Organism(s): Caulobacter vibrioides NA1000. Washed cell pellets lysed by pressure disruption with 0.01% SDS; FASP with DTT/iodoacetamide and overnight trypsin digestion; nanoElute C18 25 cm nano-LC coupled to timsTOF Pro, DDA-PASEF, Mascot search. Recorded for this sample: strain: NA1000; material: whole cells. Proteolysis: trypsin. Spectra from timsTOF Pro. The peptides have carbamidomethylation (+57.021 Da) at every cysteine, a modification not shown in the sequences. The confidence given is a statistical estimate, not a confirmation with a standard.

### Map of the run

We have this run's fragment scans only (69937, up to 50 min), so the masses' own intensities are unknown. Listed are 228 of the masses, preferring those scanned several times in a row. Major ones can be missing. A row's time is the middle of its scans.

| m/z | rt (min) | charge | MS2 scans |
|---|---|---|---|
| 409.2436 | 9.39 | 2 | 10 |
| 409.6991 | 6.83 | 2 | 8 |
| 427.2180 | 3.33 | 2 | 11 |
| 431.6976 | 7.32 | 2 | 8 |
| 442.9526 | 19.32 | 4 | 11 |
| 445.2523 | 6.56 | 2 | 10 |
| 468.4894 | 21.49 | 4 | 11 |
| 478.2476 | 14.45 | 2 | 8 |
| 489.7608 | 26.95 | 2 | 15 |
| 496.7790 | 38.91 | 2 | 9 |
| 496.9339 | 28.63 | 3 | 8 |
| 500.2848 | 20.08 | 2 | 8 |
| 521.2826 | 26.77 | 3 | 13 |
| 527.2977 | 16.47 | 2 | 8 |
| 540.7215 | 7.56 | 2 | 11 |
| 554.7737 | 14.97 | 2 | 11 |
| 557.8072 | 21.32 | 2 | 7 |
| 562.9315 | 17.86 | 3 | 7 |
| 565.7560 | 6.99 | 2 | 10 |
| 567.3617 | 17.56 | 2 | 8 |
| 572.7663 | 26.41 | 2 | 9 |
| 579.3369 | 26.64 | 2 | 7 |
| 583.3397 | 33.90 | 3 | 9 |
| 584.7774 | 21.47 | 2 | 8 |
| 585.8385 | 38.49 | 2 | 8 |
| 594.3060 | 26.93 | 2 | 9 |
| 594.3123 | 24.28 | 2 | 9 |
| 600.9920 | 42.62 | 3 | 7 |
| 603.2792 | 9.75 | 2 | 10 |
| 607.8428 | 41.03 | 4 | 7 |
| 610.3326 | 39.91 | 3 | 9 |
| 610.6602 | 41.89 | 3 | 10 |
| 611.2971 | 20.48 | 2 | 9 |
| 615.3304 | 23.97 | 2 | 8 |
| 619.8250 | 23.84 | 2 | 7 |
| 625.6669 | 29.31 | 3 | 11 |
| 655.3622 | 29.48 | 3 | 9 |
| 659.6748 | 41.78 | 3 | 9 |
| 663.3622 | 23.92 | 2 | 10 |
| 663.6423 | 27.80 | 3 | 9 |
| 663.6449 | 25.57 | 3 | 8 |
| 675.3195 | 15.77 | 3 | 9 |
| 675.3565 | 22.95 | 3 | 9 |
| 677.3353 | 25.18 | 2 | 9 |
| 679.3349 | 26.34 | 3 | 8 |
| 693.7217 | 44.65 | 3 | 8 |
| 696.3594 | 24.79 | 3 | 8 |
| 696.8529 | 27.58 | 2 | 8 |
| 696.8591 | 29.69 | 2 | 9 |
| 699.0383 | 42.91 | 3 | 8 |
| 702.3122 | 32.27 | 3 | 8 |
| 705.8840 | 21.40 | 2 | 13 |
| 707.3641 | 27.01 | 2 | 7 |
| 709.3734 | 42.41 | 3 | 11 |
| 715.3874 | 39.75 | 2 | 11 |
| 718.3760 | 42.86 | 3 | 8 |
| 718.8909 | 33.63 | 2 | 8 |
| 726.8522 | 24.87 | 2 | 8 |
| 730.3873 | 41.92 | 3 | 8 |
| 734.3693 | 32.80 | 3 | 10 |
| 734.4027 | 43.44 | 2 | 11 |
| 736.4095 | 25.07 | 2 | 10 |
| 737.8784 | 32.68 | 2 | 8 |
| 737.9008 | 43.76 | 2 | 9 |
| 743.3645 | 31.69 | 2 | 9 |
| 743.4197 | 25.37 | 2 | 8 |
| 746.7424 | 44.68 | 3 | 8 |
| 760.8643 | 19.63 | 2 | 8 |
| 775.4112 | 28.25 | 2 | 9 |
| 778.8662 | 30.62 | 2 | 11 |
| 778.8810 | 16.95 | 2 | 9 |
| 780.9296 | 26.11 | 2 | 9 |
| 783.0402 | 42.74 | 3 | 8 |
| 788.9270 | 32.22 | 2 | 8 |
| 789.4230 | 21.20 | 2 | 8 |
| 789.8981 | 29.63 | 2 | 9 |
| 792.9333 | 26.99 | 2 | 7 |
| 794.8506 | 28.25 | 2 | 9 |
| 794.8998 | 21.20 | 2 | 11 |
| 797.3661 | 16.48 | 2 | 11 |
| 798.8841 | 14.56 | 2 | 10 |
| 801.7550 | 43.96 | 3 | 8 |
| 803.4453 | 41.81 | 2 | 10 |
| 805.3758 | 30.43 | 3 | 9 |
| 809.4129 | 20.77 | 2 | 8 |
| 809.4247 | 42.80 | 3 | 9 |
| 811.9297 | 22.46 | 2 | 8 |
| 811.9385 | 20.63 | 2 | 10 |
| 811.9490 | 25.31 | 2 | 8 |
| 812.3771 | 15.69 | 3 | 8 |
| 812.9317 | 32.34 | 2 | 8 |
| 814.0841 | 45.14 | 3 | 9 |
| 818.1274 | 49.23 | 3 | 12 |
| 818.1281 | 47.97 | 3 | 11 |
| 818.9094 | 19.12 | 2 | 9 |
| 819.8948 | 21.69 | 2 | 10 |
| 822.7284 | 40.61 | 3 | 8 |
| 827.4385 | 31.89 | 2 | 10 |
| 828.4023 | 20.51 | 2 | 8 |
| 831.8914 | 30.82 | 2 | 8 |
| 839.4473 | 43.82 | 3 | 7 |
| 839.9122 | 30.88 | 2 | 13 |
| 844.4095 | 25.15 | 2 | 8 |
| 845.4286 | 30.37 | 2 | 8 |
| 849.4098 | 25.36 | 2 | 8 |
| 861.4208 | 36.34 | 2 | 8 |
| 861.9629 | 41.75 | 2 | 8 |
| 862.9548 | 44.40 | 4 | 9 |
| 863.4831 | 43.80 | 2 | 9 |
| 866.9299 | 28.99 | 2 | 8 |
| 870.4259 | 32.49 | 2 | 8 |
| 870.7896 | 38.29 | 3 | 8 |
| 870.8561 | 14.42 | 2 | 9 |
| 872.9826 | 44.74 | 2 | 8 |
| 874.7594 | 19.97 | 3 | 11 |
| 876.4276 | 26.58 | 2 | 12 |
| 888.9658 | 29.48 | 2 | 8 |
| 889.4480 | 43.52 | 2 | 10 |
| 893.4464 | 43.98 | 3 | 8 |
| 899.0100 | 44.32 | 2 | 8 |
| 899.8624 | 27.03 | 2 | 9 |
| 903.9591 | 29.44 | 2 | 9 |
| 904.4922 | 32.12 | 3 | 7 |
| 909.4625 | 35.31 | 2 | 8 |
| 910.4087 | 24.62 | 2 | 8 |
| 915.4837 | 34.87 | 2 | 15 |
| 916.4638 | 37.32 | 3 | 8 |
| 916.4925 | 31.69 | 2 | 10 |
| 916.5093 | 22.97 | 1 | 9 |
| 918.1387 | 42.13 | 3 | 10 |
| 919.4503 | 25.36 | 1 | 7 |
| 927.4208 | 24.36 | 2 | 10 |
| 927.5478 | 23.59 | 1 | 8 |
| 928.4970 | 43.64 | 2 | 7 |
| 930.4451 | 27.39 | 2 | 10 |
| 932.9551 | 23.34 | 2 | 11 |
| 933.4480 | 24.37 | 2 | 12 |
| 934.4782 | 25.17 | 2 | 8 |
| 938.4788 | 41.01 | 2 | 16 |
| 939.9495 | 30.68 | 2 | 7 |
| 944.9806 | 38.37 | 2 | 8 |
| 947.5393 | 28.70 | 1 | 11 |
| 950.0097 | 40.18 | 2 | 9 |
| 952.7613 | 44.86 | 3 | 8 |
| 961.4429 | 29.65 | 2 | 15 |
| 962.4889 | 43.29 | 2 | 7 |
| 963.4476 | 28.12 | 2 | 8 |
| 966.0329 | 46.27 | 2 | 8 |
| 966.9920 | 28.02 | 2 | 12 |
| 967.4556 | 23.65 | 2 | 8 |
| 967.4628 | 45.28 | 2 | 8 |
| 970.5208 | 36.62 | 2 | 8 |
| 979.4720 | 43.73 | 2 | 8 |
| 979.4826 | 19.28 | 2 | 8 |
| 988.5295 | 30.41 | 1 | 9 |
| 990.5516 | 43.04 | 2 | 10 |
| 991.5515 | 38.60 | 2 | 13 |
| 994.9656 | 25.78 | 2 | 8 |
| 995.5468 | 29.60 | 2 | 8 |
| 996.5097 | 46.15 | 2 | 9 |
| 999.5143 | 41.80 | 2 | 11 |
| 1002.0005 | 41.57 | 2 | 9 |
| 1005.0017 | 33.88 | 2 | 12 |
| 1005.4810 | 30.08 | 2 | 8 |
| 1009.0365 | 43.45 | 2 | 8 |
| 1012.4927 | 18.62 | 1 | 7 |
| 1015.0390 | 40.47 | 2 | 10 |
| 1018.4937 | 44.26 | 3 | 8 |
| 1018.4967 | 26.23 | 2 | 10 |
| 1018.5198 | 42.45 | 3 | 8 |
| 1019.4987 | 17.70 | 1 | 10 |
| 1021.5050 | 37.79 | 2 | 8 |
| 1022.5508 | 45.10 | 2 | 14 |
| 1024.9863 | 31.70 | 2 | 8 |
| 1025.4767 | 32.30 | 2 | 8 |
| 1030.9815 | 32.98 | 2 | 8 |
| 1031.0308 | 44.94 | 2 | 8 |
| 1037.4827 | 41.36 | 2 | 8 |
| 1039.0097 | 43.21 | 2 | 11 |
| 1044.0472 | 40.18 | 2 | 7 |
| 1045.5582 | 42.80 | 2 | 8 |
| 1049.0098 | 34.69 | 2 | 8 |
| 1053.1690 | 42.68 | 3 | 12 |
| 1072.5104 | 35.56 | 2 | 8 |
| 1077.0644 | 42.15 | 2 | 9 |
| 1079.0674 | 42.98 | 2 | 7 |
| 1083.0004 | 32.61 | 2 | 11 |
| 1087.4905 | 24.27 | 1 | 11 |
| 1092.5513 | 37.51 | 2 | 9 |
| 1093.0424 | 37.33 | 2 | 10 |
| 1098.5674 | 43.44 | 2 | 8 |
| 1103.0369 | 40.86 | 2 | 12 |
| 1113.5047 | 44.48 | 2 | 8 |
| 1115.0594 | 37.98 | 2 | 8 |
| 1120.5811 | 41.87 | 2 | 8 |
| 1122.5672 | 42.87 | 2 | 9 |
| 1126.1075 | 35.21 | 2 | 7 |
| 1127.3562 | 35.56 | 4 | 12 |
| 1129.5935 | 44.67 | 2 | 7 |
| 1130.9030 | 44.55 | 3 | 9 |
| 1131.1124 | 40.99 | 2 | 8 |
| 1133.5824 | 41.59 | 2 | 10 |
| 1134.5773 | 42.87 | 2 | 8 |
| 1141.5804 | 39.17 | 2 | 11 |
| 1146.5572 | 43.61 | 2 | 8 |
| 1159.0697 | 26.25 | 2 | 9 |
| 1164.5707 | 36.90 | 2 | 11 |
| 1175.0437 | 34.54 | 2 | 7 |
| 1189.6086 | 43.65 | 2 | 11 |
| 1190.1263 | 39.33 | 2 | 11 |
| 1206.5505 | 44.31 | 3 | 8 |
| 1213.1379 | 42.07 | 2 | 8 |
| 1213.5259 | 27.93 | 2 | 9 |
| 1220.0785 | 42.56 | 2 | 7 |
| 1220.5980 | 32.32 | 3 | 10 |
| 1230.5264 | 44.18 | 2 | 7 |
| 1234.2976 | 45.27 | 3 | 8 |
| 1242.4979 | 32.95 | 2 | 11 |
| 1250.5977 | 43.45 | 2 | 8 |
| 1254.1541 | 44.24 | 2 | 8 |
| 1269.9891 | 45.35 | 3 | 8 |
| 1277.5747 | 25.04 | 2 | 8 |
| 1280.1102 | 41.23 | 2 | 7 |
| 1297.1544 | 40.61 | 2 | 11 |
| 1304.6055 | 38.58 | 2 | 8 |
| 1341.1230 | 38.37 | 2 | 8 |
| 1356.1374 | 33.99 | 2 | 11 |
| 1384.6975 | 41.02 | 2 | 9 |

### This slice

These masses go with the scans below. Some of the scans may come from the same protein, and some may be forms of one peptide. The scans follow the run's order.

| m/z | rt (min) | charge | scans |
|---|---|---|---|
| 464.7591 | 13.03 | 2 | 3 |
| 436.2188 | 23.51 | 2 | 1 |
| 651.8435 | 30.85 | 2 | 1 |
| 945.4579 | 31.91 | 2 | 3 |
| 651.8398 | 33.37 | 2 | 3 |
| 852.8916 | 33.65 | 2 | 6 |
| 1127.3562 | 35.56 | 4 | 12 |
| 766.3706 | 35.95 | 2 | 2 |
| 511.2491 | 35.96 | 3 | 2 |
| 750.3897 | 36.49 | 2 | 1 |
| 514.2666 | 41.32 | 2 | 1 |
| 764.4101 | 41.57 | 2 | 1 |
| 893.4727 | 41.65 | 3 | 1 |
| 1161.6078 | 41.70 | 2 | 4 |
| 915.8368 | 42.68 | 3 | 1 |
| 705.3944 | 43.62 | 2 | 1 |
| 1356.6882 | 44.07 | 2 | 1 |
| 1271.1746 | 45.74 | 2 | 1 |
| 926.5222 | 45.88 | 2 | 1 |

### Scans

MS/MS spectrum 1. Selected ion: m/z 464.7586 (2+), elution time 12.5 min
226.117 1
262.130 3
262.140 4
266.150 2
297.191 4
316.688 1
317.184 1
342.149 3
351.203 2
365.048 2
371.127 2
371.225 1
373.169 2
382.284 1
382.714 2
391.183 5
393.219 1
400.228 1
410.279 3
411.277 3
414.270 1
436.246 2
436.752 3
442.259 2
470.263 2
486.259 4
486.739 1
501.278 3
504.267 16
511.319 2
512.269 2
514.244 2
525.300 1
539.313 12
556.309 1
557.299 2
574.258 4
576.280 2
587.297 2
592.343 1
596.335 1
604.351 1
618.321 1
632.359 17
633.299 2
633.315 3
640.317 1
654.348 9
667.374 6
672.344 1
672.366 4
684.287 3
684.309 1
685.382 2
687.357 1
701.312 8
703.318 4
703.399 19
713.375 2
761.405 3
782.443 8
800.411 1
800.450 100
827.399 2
Proposed peptide: GAPAKIEDK (secure)
Assignments: b3 (226.117); y2 (262.140); internal PAK (297.191); y5^2+ (316.688); y3-H2O (373.169); y3 (391.183); internal PAKI (410.279); y8^2+ (436.246); y4-H2O (486.259); y4 (504.267); y5 (632.359); internal PAKIED (654.348); b7 (667.374); y6-H2O (685.382); y6 (703.399); y7-H2O (782.443); y7 (800.450)

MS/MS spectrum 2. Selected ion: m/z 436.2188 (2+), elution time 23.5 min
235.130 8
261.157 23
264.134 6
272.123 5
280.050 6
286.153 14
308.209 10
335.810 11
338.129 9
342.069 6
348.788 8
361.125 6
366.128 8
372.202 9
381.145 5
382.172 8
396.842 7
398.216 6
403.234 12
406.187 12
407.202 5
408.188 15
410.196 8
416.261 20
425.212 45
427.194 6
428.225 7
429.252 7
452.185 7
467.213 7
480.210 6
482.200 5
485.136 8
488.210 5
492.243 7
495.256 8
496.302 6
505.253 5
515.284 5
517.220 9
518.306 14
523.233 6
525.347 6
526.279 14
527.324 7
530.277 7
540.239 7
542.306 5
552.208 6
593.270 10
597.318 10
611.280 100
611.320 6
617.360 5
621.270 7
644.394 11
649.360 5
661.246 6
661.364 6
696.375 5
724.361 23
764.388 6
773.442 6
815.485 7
Proposed peptide: FIADYSR (probable)
Assignments: b2 (261.157); internal DYS (366.128); y3-H2O (407.202); y3-NH3 (408.188); y3 (425.212); y4 (540.239); y5-H2O (593.270); y5 (611.280); y6 (724.361)

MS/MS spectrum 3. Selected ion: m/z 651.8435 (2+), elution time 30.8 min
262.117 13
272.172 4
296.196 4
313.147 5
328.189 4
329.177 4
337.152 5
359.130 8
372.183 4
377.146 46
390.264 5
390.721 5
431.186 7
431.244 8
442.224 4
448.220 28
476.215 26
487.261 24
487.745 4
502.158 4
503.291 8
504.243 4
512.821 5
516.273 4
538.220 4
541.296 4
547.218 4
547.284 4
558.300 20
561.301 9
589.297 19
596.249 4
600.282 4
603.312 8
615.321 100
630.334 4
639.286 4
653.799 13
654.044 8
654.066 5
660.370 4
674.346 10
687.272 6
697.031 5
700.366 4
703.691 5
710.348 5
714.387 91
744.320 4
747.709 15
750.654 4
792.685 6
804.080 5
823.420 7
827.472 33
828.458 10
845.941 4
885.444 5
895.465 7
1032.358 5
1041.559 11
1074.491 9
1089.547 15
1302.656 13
Proposed peptide: FNDVIVGAGPSAR (secure)
Assignments: b2 (262.117); b3-H2O (359.130); b3 (377.146); a4 (448.220); b4 (476.215); y5 (487.261); y6 (558.300); a5 (561.301); b5 (589.297); y7 (615.321); y8 (714.387); y9 (827.472); y11 (1041.559)

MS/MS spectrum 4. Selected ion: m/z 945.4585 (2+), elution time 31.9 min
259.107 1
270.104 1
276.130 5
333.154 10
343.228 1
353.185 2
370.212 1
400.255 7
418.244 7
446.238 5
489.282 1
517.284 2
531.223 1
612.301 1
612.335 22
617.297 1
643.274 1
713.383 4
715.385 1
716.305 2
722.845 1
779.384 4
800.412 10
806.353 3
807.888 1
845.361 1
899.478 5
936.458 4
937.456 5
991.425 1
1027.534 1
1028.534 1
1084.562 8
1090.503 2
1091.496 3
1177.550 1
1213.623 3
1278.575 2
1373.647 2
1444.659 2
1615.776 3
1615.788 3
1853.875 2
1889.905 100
Proposed peptide: FQGLACEGQVSTPDGPVK (secure)
Assignments: b2-NH3 (259.107); b2 (276.130); b3 (333.154); y3 (343.228); y4 (400.255); a4 (418.244); b4 (446.238); a5 (489.282); b5 (517.284); y6 (612.335); y7 (713.383); y14^2+ (722.845); y15^2+ (779.384); y8 (800.412); b7 (806.353); y16^2+ (807.888); b8-H2O (845.361); y9 (899.478); precursor-H2O^2+ (936.458); b9 (991.425); y10 (1027.534); y10 isotope (1028.534); y11 (1084.562); b10 (1090.503); b11 (1177.550); y12 (1213.623); b12 (1278.575); y13 (1373.647); y14 (1444.659); precursor (1889.905)

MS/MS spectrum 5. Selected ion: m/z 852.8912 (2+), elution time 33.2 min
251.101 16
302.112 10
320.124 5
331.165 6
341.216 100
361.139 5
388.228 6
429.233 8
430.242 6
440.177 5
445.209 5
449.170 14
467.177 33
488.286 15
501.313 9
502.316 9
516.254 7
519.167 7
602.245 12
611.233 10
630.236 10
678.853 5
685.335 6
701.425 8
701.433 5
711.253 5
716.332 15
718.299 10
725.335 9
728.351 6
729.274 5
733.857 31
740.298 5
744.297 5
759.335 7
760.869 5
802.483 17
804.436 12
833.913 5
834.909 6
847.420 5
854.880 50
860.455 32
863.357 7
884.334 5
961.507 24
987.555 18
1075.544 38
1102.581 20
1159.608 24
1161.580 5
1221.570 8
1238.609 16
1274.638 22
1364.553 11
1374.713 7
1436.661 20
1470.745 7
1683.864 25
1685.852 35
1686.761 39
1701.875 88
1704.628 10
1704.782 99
Proposed peptide: YSSEYNTGSDLFPPK (secure)
Assignments: b2 (251.101); b3-H2O (320.124); y3 (341.216); b4-H2O (449.170); b4 (467.177); y4 (488.286); a5 (602.245); b5 (630.236); b6 (744.297); y8 (860.455); b8-H2O (884.334); y9 (961.507); y10 (1075.544); y11-NH3 (1221.570); y11 (1238.609); b12 (1364.553); y13-H2O (1436.661); precursor (1704.782)

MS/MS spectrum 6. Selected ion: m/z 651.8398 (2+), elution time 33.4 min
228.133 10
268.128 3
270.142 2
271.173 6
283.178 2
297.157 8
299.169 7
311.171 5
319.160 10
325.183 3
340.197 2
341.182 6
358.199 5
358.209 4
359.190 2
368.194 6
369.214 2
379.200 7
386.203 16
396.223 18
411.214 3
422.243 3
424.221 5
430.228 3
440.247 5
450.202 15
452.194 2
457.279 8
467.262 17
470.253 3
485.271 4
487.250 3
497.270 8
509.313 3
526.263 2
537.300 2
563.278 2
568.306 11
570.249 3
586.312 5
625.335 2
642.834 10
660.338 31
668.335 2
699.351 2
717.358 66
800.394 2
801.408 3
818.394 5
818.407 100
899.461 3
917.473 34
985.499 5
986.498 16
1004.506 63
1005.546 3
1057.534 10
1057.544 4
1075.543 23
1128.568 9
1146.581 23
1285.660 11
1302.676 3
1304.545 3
Proposed peptide: GVAASVTGPLMGDK (secure)
Assignments: b3 (228.133); b4 (299.169); y3 (319.160); a5 (358.209); internal ASVT (359.190); b5-H2O (368.194); internal TGPL (369.214); b5 (386.203); y4 (450.202); a6 (457.279); b6-H2O (467.262); b6 (485.271); b7-H2O (568.306); b7 (586.312); b8-H2O (625.335); precursor-H2O^2+ (642.834); y6 (660.338); y7-H2O (699.351); y7 (717.358); y8-H2O (800.394); y8 (818.407); y9-H2O (899.461); y9 (917.473); y10-H2O (986.498); y10 (1004.506); y11-H2O (1057.534); y11 (1075.543); y12-H2O (1128.568); y12 (1146.581); precursor (1302.676)

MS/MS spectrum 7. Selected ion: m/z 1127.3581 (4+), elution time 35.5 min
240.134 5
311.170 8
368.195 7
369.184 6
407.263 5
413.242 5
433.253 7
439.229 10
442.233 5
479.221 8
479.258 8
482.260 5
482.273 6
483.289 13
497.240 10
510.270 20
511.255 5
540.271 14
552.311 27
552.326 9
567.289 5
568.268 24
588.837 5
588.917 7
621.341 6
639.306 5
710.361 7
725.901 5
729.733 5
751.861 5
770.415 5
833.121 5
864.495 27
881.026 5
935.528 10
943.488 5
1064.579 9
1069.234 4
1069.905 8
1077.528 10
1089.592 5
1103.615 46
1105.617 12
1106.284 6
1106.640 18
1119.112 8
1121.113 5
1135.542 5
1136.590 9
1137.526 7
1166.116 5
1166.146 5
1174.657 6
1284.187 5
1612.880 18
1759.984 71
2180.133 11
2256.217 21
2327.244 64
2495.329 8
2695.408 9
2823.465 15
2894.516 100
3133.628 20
Proposed peptide: unknown

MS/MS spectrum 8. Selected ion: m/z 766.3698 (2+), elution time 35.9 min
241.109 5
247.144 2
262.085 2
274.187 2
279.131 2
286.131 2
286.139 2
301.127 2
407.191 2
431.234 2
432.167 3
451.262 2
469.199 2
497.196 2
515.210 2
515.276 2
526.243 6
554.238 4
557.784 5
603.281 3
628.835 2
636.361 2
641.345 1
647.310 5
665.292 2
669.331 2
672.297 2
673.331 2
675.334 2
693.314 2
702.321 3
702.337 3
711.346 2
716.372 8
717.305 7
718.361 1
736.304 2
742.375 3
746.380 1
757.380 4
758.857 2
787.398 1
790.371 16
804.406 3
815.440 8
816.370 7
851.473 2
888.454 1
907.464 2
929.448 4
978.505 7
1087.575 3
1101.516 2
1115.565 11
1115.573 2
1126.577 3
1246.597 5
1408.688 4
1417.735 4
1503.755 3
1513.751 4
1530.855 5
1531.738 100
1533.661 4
Proposed peptide: DAVMHYVLGDFHK (secure)
Assignments: b3 (286.139); y3 (431.234); internal MHY (432.167); a5 (526.243); b5 (554.238); y5 (603.281); y11^2+ (673.331); b12^2+ (693.314); y6 (716.372); b6 (717.305); precursor-H2O^2+ (757.380); y7 (815.440); b7 (816.370); b8 (929.448); y8 (978.505); b10 (1101.516); y9 (1115.565); y10 (1246.597); precursor (1531.738)
Another precursor seems to contribute: NM[Oxidation]ALVLEAVASNER (2+), giving b2 (262.085); y7 (746.380); b7 (787.398); y10 (1087.575); b11 (1115.573)

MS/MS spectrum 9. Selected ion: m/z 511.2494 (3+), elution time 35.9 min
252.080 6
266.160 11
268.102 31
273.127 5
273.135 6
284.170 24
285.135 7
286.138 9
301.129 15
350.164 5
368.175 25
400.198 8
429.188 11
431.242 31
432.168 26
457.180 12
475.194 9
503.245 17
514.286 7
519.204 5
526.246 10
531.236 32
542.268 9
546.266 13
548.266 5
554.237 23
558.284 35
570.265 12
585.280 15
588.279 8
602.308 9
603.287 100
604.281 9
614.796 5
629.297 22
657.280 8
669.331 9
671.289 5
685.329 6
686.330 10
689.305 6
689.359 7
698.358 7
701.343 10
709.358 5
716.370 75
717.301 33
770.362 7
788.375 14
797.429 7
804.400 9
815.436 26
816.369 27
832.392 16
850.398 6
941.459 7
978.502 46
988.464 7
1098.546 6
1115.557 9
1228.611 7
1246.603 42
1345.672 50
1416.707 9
The same neutral mass as scan 8, at another charge and at about the same time. The peaks in common include scan 8's b7, y3, y5, y6, y7, y8, y9 and y10.
Proposed peptide: DAVMHYVLGDFHK (secure)
Assignments: y2-H2O (266.160); internal HY-CO (273.135); y2 (284.170); internal FH (285.135); b3 (286.138); internal HY (301.129); internal VMH (368.175); internal HYV (400.198); y3 (431.242); internal MHY (432.168); internal GDFH (457.180); a5 (526.246); internal VMHY (531.236); y4 (546.266); b5 (554.237); y9^2+ (558.284); y5-H2O (585.280); y5 (603.287); y10-H2O^2+ (614.796); a6 (689.305); y6-H2O (698.358); y6 (716.370); b6 (717.301); a7 (788.375); y7-H2O (797.429); y7 (815.436); b7 (816.369); y8 (978.502); y9 (1115.557); y10 (1246.603); y11 (1345.672); y12 (1416.707)

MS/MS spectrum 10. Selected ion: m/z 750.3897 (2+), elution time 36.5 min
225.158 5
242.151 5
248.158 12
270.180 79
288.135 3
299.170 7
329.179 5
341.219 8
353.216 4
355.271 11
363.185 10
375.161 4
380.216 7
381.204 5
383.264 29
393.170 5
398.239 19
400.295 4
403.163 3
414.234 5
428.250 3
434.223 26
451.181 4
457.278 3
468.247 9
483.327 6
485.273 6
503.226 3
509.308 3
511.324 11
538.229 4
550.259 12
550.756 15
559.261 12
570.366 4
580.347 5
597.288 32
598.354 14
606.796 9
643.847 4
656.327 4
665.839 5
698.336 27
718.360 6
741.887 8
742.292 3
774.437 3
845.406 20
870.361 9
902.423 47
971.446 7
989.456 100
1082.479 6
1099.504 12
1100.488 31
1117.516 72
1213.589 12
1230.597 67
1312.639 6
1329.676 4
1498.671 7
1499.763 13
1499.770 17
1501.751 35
Proposed peptide: GLVIQSGFTYADTK (secure)
Assignments: internal IQ (242.151); y2 (248.158); b3 (270.180); internal IQS (329.179); internal VIQ (341.219); a4 (355.271); y3 (363.185); b4 (383.264); internal VIQS (428.250); y4 (434.223); internal TYAD (451.181); a5 (483.327); b5 (511.324); y10-H2O^2+ (550.259); y10-H2O^2+ isotope (550.756); y10^2+ (559.261); b6-H2O (580.347); y5 (597.288); b6 (598.354); y11-H2O^2+ (606.796); y12-H2O^2+ (656.327); y6 (698.336); y7 (845.406); y8 (902.423); y9-H2O (971.446); y9 (989.456); y10-H2O (1099.504); y10-NH3 (1100.488); y10 (1117.516); y11 (1230.597); y12-NH3 (1312.639); y12 (1329.676); precursor (1499.770)

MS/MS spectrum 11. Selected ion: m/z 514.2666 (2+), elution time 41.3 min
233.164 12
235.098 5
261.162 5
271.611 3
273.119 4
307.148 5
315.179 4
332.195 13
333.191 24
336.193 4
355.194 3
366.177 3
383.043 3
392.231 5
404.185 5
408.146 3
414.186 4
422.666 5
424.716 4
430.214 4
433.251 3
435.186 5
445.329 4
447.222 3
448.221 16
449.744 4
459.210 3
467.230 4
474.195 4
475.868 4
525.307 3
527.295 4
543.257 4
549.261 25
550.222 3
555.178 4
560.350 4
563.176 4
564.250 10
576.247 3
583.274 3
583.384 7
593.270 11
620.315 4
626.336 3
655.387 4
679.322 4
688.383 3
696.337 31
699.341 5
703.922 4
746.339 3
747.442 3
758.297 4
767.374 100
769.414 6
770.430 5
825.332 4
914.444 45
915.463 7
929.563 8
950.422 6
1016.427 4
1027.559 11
Proposed peptide: unassigned

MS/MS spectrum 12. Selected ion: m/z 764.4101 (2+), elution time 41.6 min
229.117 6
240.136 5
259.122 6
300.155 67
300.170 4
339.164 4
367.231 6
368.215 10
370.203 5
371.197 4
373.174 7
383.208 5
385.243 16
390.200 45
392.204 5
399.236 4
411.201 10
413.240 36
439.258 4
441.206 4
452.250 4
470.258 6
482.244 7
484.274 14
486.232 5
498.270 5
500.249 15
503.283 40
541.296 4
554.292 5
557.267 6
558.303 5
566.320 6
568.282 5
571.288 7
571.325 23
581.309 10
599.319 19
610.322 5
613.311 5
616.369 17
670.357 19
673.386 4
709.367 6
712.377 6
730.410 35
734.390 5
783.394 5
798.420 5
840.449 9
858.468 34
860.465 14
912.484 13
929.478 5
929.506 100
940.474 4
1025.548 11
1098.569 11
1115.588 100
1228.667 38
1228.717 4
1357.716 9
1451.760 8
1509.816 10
Proposed peptide: AVELWAQNLLNEK (secure)
Assignments: internal VE (229.117); b3 (300.155); internal LW (300.170); y3-NH3 (373.174); a4 (385.243); y3 (390.200); b4 (413.240); internal ELWA (500.249); y4 (503.283); y9^2+ (558.303); a5 (571.325); b5-H2O (581.309); b5 (599.319); y5 (616.369); b6 (670.357); y6 (730.410); b7 (798.420); y7 (858.468); y8-NH3 (912.484); y8 (929.506); b9 (1025.548); y9-NH3 (1098.569); y9 (1115.588); y10 (1228.667); y11 (1357.716)

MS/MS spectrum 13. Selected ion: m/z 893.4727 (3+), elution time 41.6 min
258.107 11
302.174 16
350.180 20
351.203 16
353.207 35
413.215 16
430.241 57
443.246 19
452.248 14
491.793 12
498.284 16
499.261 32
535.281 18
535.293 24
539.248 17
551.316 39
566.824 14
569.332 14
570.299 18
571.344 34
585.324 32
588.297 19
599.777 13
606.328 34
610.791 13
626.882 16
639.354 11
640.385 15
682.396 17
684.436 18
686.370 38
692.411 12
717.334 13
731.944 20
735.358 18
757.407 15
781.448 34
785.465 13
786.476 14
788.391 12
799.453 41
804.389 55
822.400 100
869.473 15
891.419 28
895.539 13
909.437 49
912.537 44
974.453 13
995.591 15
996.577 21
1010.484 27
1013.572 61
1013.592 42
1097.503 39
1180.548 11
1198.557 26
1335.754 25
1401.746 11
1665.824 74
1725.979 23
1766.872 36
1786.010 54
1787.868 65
Proposed peptide: DIKDLTILTPGLTVTSTSSEASTTAR (secure)
Assignments: y4-H2O (430.241); internal DLTI (443.246); b9-H2O^2+ (498.284); y5 (535.281); b5 (585.324); y12^2+ (599.777); y6 (606.328); b13-H2O^2+ (682.396); b6 (686.370); y7 (735.358); b7-H2O (781.448); b7 (799.453); y8-H2O (804.389); y8 (822.400); y9-H2O (891.419); y9 (909.437); b8 (912.537); b9-H2O (995.591); b9-NH3 (996.577); y10 (1010.484); b9 (1013.592); y11 (1097.503); y12-H2O (1180.548); y12 (1198.557); y17 (1665.824); y18 (1766.872)

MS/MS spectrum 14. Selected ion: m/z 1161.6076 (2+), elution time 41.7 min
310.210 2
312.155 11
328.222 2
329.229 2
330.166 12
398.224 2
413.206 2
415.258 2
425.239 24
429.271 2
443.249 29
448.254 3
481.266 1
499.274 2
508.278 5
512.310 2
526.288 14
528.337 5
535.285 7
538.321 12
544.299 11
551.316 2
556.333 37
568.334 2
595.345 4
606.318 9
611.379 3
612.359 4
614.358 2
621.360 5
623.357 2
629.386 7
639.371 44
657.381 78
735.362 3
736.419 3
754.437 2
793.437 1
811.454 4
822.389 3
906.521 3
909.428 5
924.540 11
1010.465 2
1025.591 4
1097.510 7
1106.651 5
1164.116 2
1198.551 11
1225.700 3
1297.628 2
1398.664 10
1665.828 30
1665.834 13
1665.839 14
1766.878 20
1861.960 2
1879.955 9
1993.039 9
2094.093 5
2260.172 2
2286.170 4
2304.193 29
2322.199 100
Compared with scan 13, this peptide measures about 356.20 Da lighter. Recurring here: scan 13's y7, y8, y9, y10, y11, y12, y17 and y18. Shifted by that mass: that scan's b6 to 330.166 (b3 here), b7 to 443.249 (b4 here), b8 to 556.333 (b5 here), b9 to 657.381 (b6 here).
Proposed peptide: DLTILTPGLTVTSTSSEASTTAR (secure)
Assignments: internal LTI-H2O (310.210); b3-H2O (312.155); internal LTI (328.222); b3 (330.166); a4 (415.258); b4-H2O (425.239); internal TILT (429.271); b4 (443.249); y4 (448.254); a5 (528.337); y5 (535.285); b5-H2O (538.321); b5 (556.333); y6 (606.318); a6 (629.386); b6-H2O (639.371); b6 (657.381); y7 (735.362); b7-H2O (736.419); b7 (754.437); b8-H2O (793.437); b8 (811.454); y8 (822.389); b9-H2O (906.521); y9 (909.428); b9 (924.540); y10 (1010.465); b10 (1025.591); y11 (1097.510); b11-H2O (1106.651); y12 (1198.551); b12 (1225.700); y13 (1297.628); y14 (1398.664); y17 (1665.828); y18 (1766.878); y19-H2O (1861.960); y19 (1879.955); y20 (1993.039); y21 (2094.093); precursor (2322.199)

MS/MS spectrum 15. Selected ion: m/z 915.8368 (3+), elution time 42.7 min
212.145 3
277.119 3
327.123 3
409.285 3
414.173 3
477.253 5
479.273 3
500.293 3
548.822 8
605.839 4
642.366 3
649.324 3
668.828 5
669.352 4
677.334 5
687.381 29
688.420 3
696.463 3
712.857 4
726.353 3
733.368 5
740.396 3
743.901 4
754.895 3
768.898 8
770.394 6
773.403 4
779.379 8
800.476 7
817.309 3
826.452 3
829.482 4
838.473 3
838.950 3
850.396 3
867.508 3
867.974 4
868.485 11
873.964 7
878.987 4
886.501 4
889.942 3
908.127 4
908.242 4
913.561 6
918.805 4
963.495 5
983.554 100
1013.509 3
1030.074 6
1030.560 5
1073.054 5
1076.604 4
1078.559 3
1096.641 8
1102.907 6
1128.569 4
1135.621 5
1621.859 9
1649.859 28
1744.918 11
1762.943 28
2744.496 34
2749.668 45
Proposed peptide: YGKQPIPNDPGNALALLPGSNLSLAPK (probable)
Assignments: b4 (477.253); y11^2+ (548.822); b6 (687.381); y14-H2O^2+ (688.420); b14^2+ (733.368); b15^2+ (768.898); y8 (829.482); y9-H2O (868.485); y9 (886.501); y10 (983.554); b9 (1013.509); y21^2+ (1030.074); y11 (1096.641); b16 (1649.859); b17-H2O (1744.918); b17 (1762.943)

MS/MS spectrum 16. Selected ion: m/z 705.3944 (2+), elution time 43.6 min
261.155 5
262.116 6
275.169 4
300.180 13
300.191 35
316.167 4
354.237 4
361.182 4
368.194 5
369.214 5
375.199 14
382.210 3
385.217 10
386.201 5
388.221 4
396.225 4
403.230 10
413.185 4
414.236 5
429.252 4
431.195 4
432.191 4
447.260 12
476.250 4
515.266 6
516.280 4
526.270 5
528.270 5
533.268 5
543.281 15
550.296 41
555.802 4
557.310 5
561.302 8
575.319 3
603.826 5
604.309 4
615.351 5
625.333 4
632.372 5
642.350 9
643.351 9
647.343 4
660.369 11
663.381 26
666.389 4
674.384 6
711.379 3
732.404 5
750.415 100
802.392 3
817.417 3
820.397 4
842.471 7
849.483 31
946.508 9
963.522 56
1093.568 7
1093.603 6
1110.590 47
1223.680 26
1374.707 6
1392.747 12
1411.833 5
Proposed peptide: SVLFNVSLFQQK (secure)
Assignments: internal FN (262.116); y2 (275.169); b3 (300.191); internal LFN (375.199); y3-H2O (385.217); y3-NH3 (386.201); y3 (403.230); internal NVSL (414.236); b4-H2O (429.252); b4 (447.260); internal SLFQ (476.250); y4-NH3 (533.268); y4 (550.296); y9^2+ (555.802); b5 (561.302); y10-NH3^2+ (603.826); a6 (632.372); b6-NH3 (643.351); b6 (660.369); y5 (663.381); y6-H2O (732.404); y6 (750.415); b8-H2O (842.471); y7 (849.483); y8-NH3 (946.508); y8 (963.522); y9-NH3 (1093.568); y9 (1110.590); y10 (1223.680)

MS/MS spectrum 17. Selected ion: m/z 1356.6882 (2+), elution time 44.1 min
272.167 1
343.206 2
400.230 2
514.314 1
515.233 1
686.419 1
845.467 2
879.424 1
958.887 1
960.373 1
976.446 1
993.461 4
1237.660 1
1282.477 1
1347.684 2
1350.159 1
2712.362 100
Proposed peptide: LSATQNTYNPALDTITYNAFLGAPR (probable)
Assignments: y2 (272.167); y3 (343.206); y4 (400.230); y8 (845.467); b8 (879.424); b9-NH3 (976.446); b9 (993.461); precursor-H2O^2+ (1347.684); precursor (2712.362)

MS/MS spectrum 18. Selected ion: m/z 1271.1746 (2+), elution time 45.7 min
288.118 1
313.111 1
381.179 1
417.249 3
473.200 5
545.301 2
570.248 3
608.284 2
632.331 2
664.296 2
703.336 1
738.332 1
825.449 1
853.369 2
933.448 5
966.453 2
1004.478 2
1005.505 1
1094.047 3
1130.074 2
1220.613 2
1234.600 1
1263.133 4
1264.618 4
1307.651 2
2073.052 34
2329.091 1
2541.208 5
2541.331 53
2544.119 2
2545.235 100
Proposed peptide: TGPTAGILNLLSGGTALAPTANPYDR (uncertain)
Assignments: y5 (664.296); b9 (825.449); y8 (933.448); y9 (1004.478); precursor (2541.331)

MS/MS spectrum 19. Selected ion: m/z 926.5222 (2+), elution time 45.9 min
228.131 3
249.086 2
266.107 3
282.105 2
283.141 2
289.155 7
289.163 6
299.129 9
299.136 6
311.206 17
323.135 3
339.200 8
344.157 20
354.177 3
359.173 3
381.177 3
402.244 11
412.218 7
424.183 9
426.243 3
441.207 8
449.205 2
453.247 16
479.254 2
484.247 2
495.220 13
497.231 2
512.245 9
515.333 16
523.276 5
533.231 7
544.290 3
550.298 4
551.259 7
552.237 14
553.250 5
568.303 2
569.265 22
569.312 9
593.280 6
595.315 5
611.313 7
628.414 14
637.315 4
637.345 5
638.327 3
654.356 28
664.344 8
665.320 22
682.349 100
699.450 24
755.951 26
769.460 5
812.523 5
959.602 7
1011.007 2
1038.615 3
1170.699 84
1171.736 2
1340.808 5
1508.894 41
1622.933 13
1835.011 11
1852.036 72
Proposed peptide: SAANPAGIPNFIALLLNR (secure)
Assignments: internal ANP (283.141); y2 (289.163); internal PAGI (339.200); b4 (344.157); internal AANP (354.177); internal PNF (359.173); y3 (402.244); b5-NH3 (424.183); b5 (441.207); a6 (484.247); b6-NH3 (495.220); b6 (512.245); y4 (515.333); internal PAGIPN (550.298); b7-H2O (551.259); b7-NH3 (552.237); b7 (569.265); y5 (628.414); a8 (654.356); b8-H2O (664.344); b8-NH3 (665.320); b8 (682.349); y6 (699.450); y7 (812.523); y8 (959.602); y10 (1170.699); y12 (1340.808); y14 (1508.894); y15 (1622.933); precursor (1852.036)

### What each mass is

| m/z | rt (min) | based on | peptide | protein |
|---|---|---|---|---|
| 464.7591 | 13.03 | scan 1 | GAPAKIEDK | TonB-dependent receptor (A0A0H3CDA5) |
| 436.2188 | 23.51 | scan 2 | FIADYSR | TonB-dependent receptor (A0A0H3CDA5) |
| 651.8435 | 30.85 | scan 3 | FNDVIVGAGPSAR | TonB-dependent receptor (A0A0H3CDA5) |
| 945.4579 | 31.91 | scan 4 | FQGLACEGQVSTPDGPVK | pth |
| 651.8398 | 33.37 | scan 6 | GVAASVTGPLMGDK | TonB-dependent receptor (A0A0H3CDA5) |
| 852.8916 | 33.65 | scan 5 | YSSEYNTGSDLFPPK | TonB-dependent receptor (A0A0H3CDA5) |
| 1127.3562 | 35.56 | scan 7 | unknown | - |
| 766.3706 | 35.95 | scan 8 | DAVMHYVLGDFHK | pth |
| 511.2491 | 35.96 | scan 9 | DAVMHYVLGDFHK | pth |
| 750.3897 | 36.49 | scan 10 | GLVIQSGFTYADTK | TonB-dependent receptor (A0A0H3CDA5) |
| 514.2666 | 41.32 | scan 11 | unknown | - |
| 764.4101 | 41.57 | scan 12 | AVELWAQNLLNEK | TonB-dependent receptor (A0A0H3CDA5) |
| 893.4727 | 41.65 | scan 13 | DIKDLTILTPGLTVTSTSSEASTTAR | TonB-dependent receptor (A0A0H3CDA5) |
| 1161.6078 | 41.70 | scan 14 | DLTILTPGLTVTSTSSEASTTAR | TonB-dependent receptor (A0A0H3CDA5) |
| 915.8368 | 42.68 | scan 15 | YGKQPIPNDPGNALALLPGSNLSLAPK | TonB-dependent receptor (A0A0H3CDA5) |
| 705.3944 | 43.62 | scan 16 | SVLFNVSLFQQK | TonB-dependent receptor (A0A0H3CDA5) |
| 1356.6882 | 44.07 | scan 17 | LSATQNTYNPALDTITYNAFLGAPR | TonB-dependent receptor (A0A0H3CDA5) |
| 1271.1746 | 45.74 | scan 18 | TGPTAGILNLLSGGTALAPTANPYDR (uncertain) | TonB-dependent receptor (A0A0H3CDA5), if the peptide is right |
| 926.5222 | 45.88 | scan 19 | SAANPAGIPNFIALLLNR | TonB-dependent receptor (A0A0H3CDA5) |

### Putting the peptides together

- Scans 1, 2, 3, 5, 6, 10, 12, 13, 14, 15, 16, 17 and 19: 13 peptides of TonB-dependent receptor (CCNA_03444, A0A0H3CDA5). These scans cover residues 71-96, 184-197, 212-224, 251-257, 302-310, 414-431, 622-633, 672-712, 739-753, 775-787 and 803-827 of its 837 residues. Scan 18 may belong here too.
- Scans 4, 8 and 9: 2 peptides of Peptidyl-tRNA hydrolase (pth, B8GZU8). These scans cover residues 42-59 and 143-155 of its 205 residues.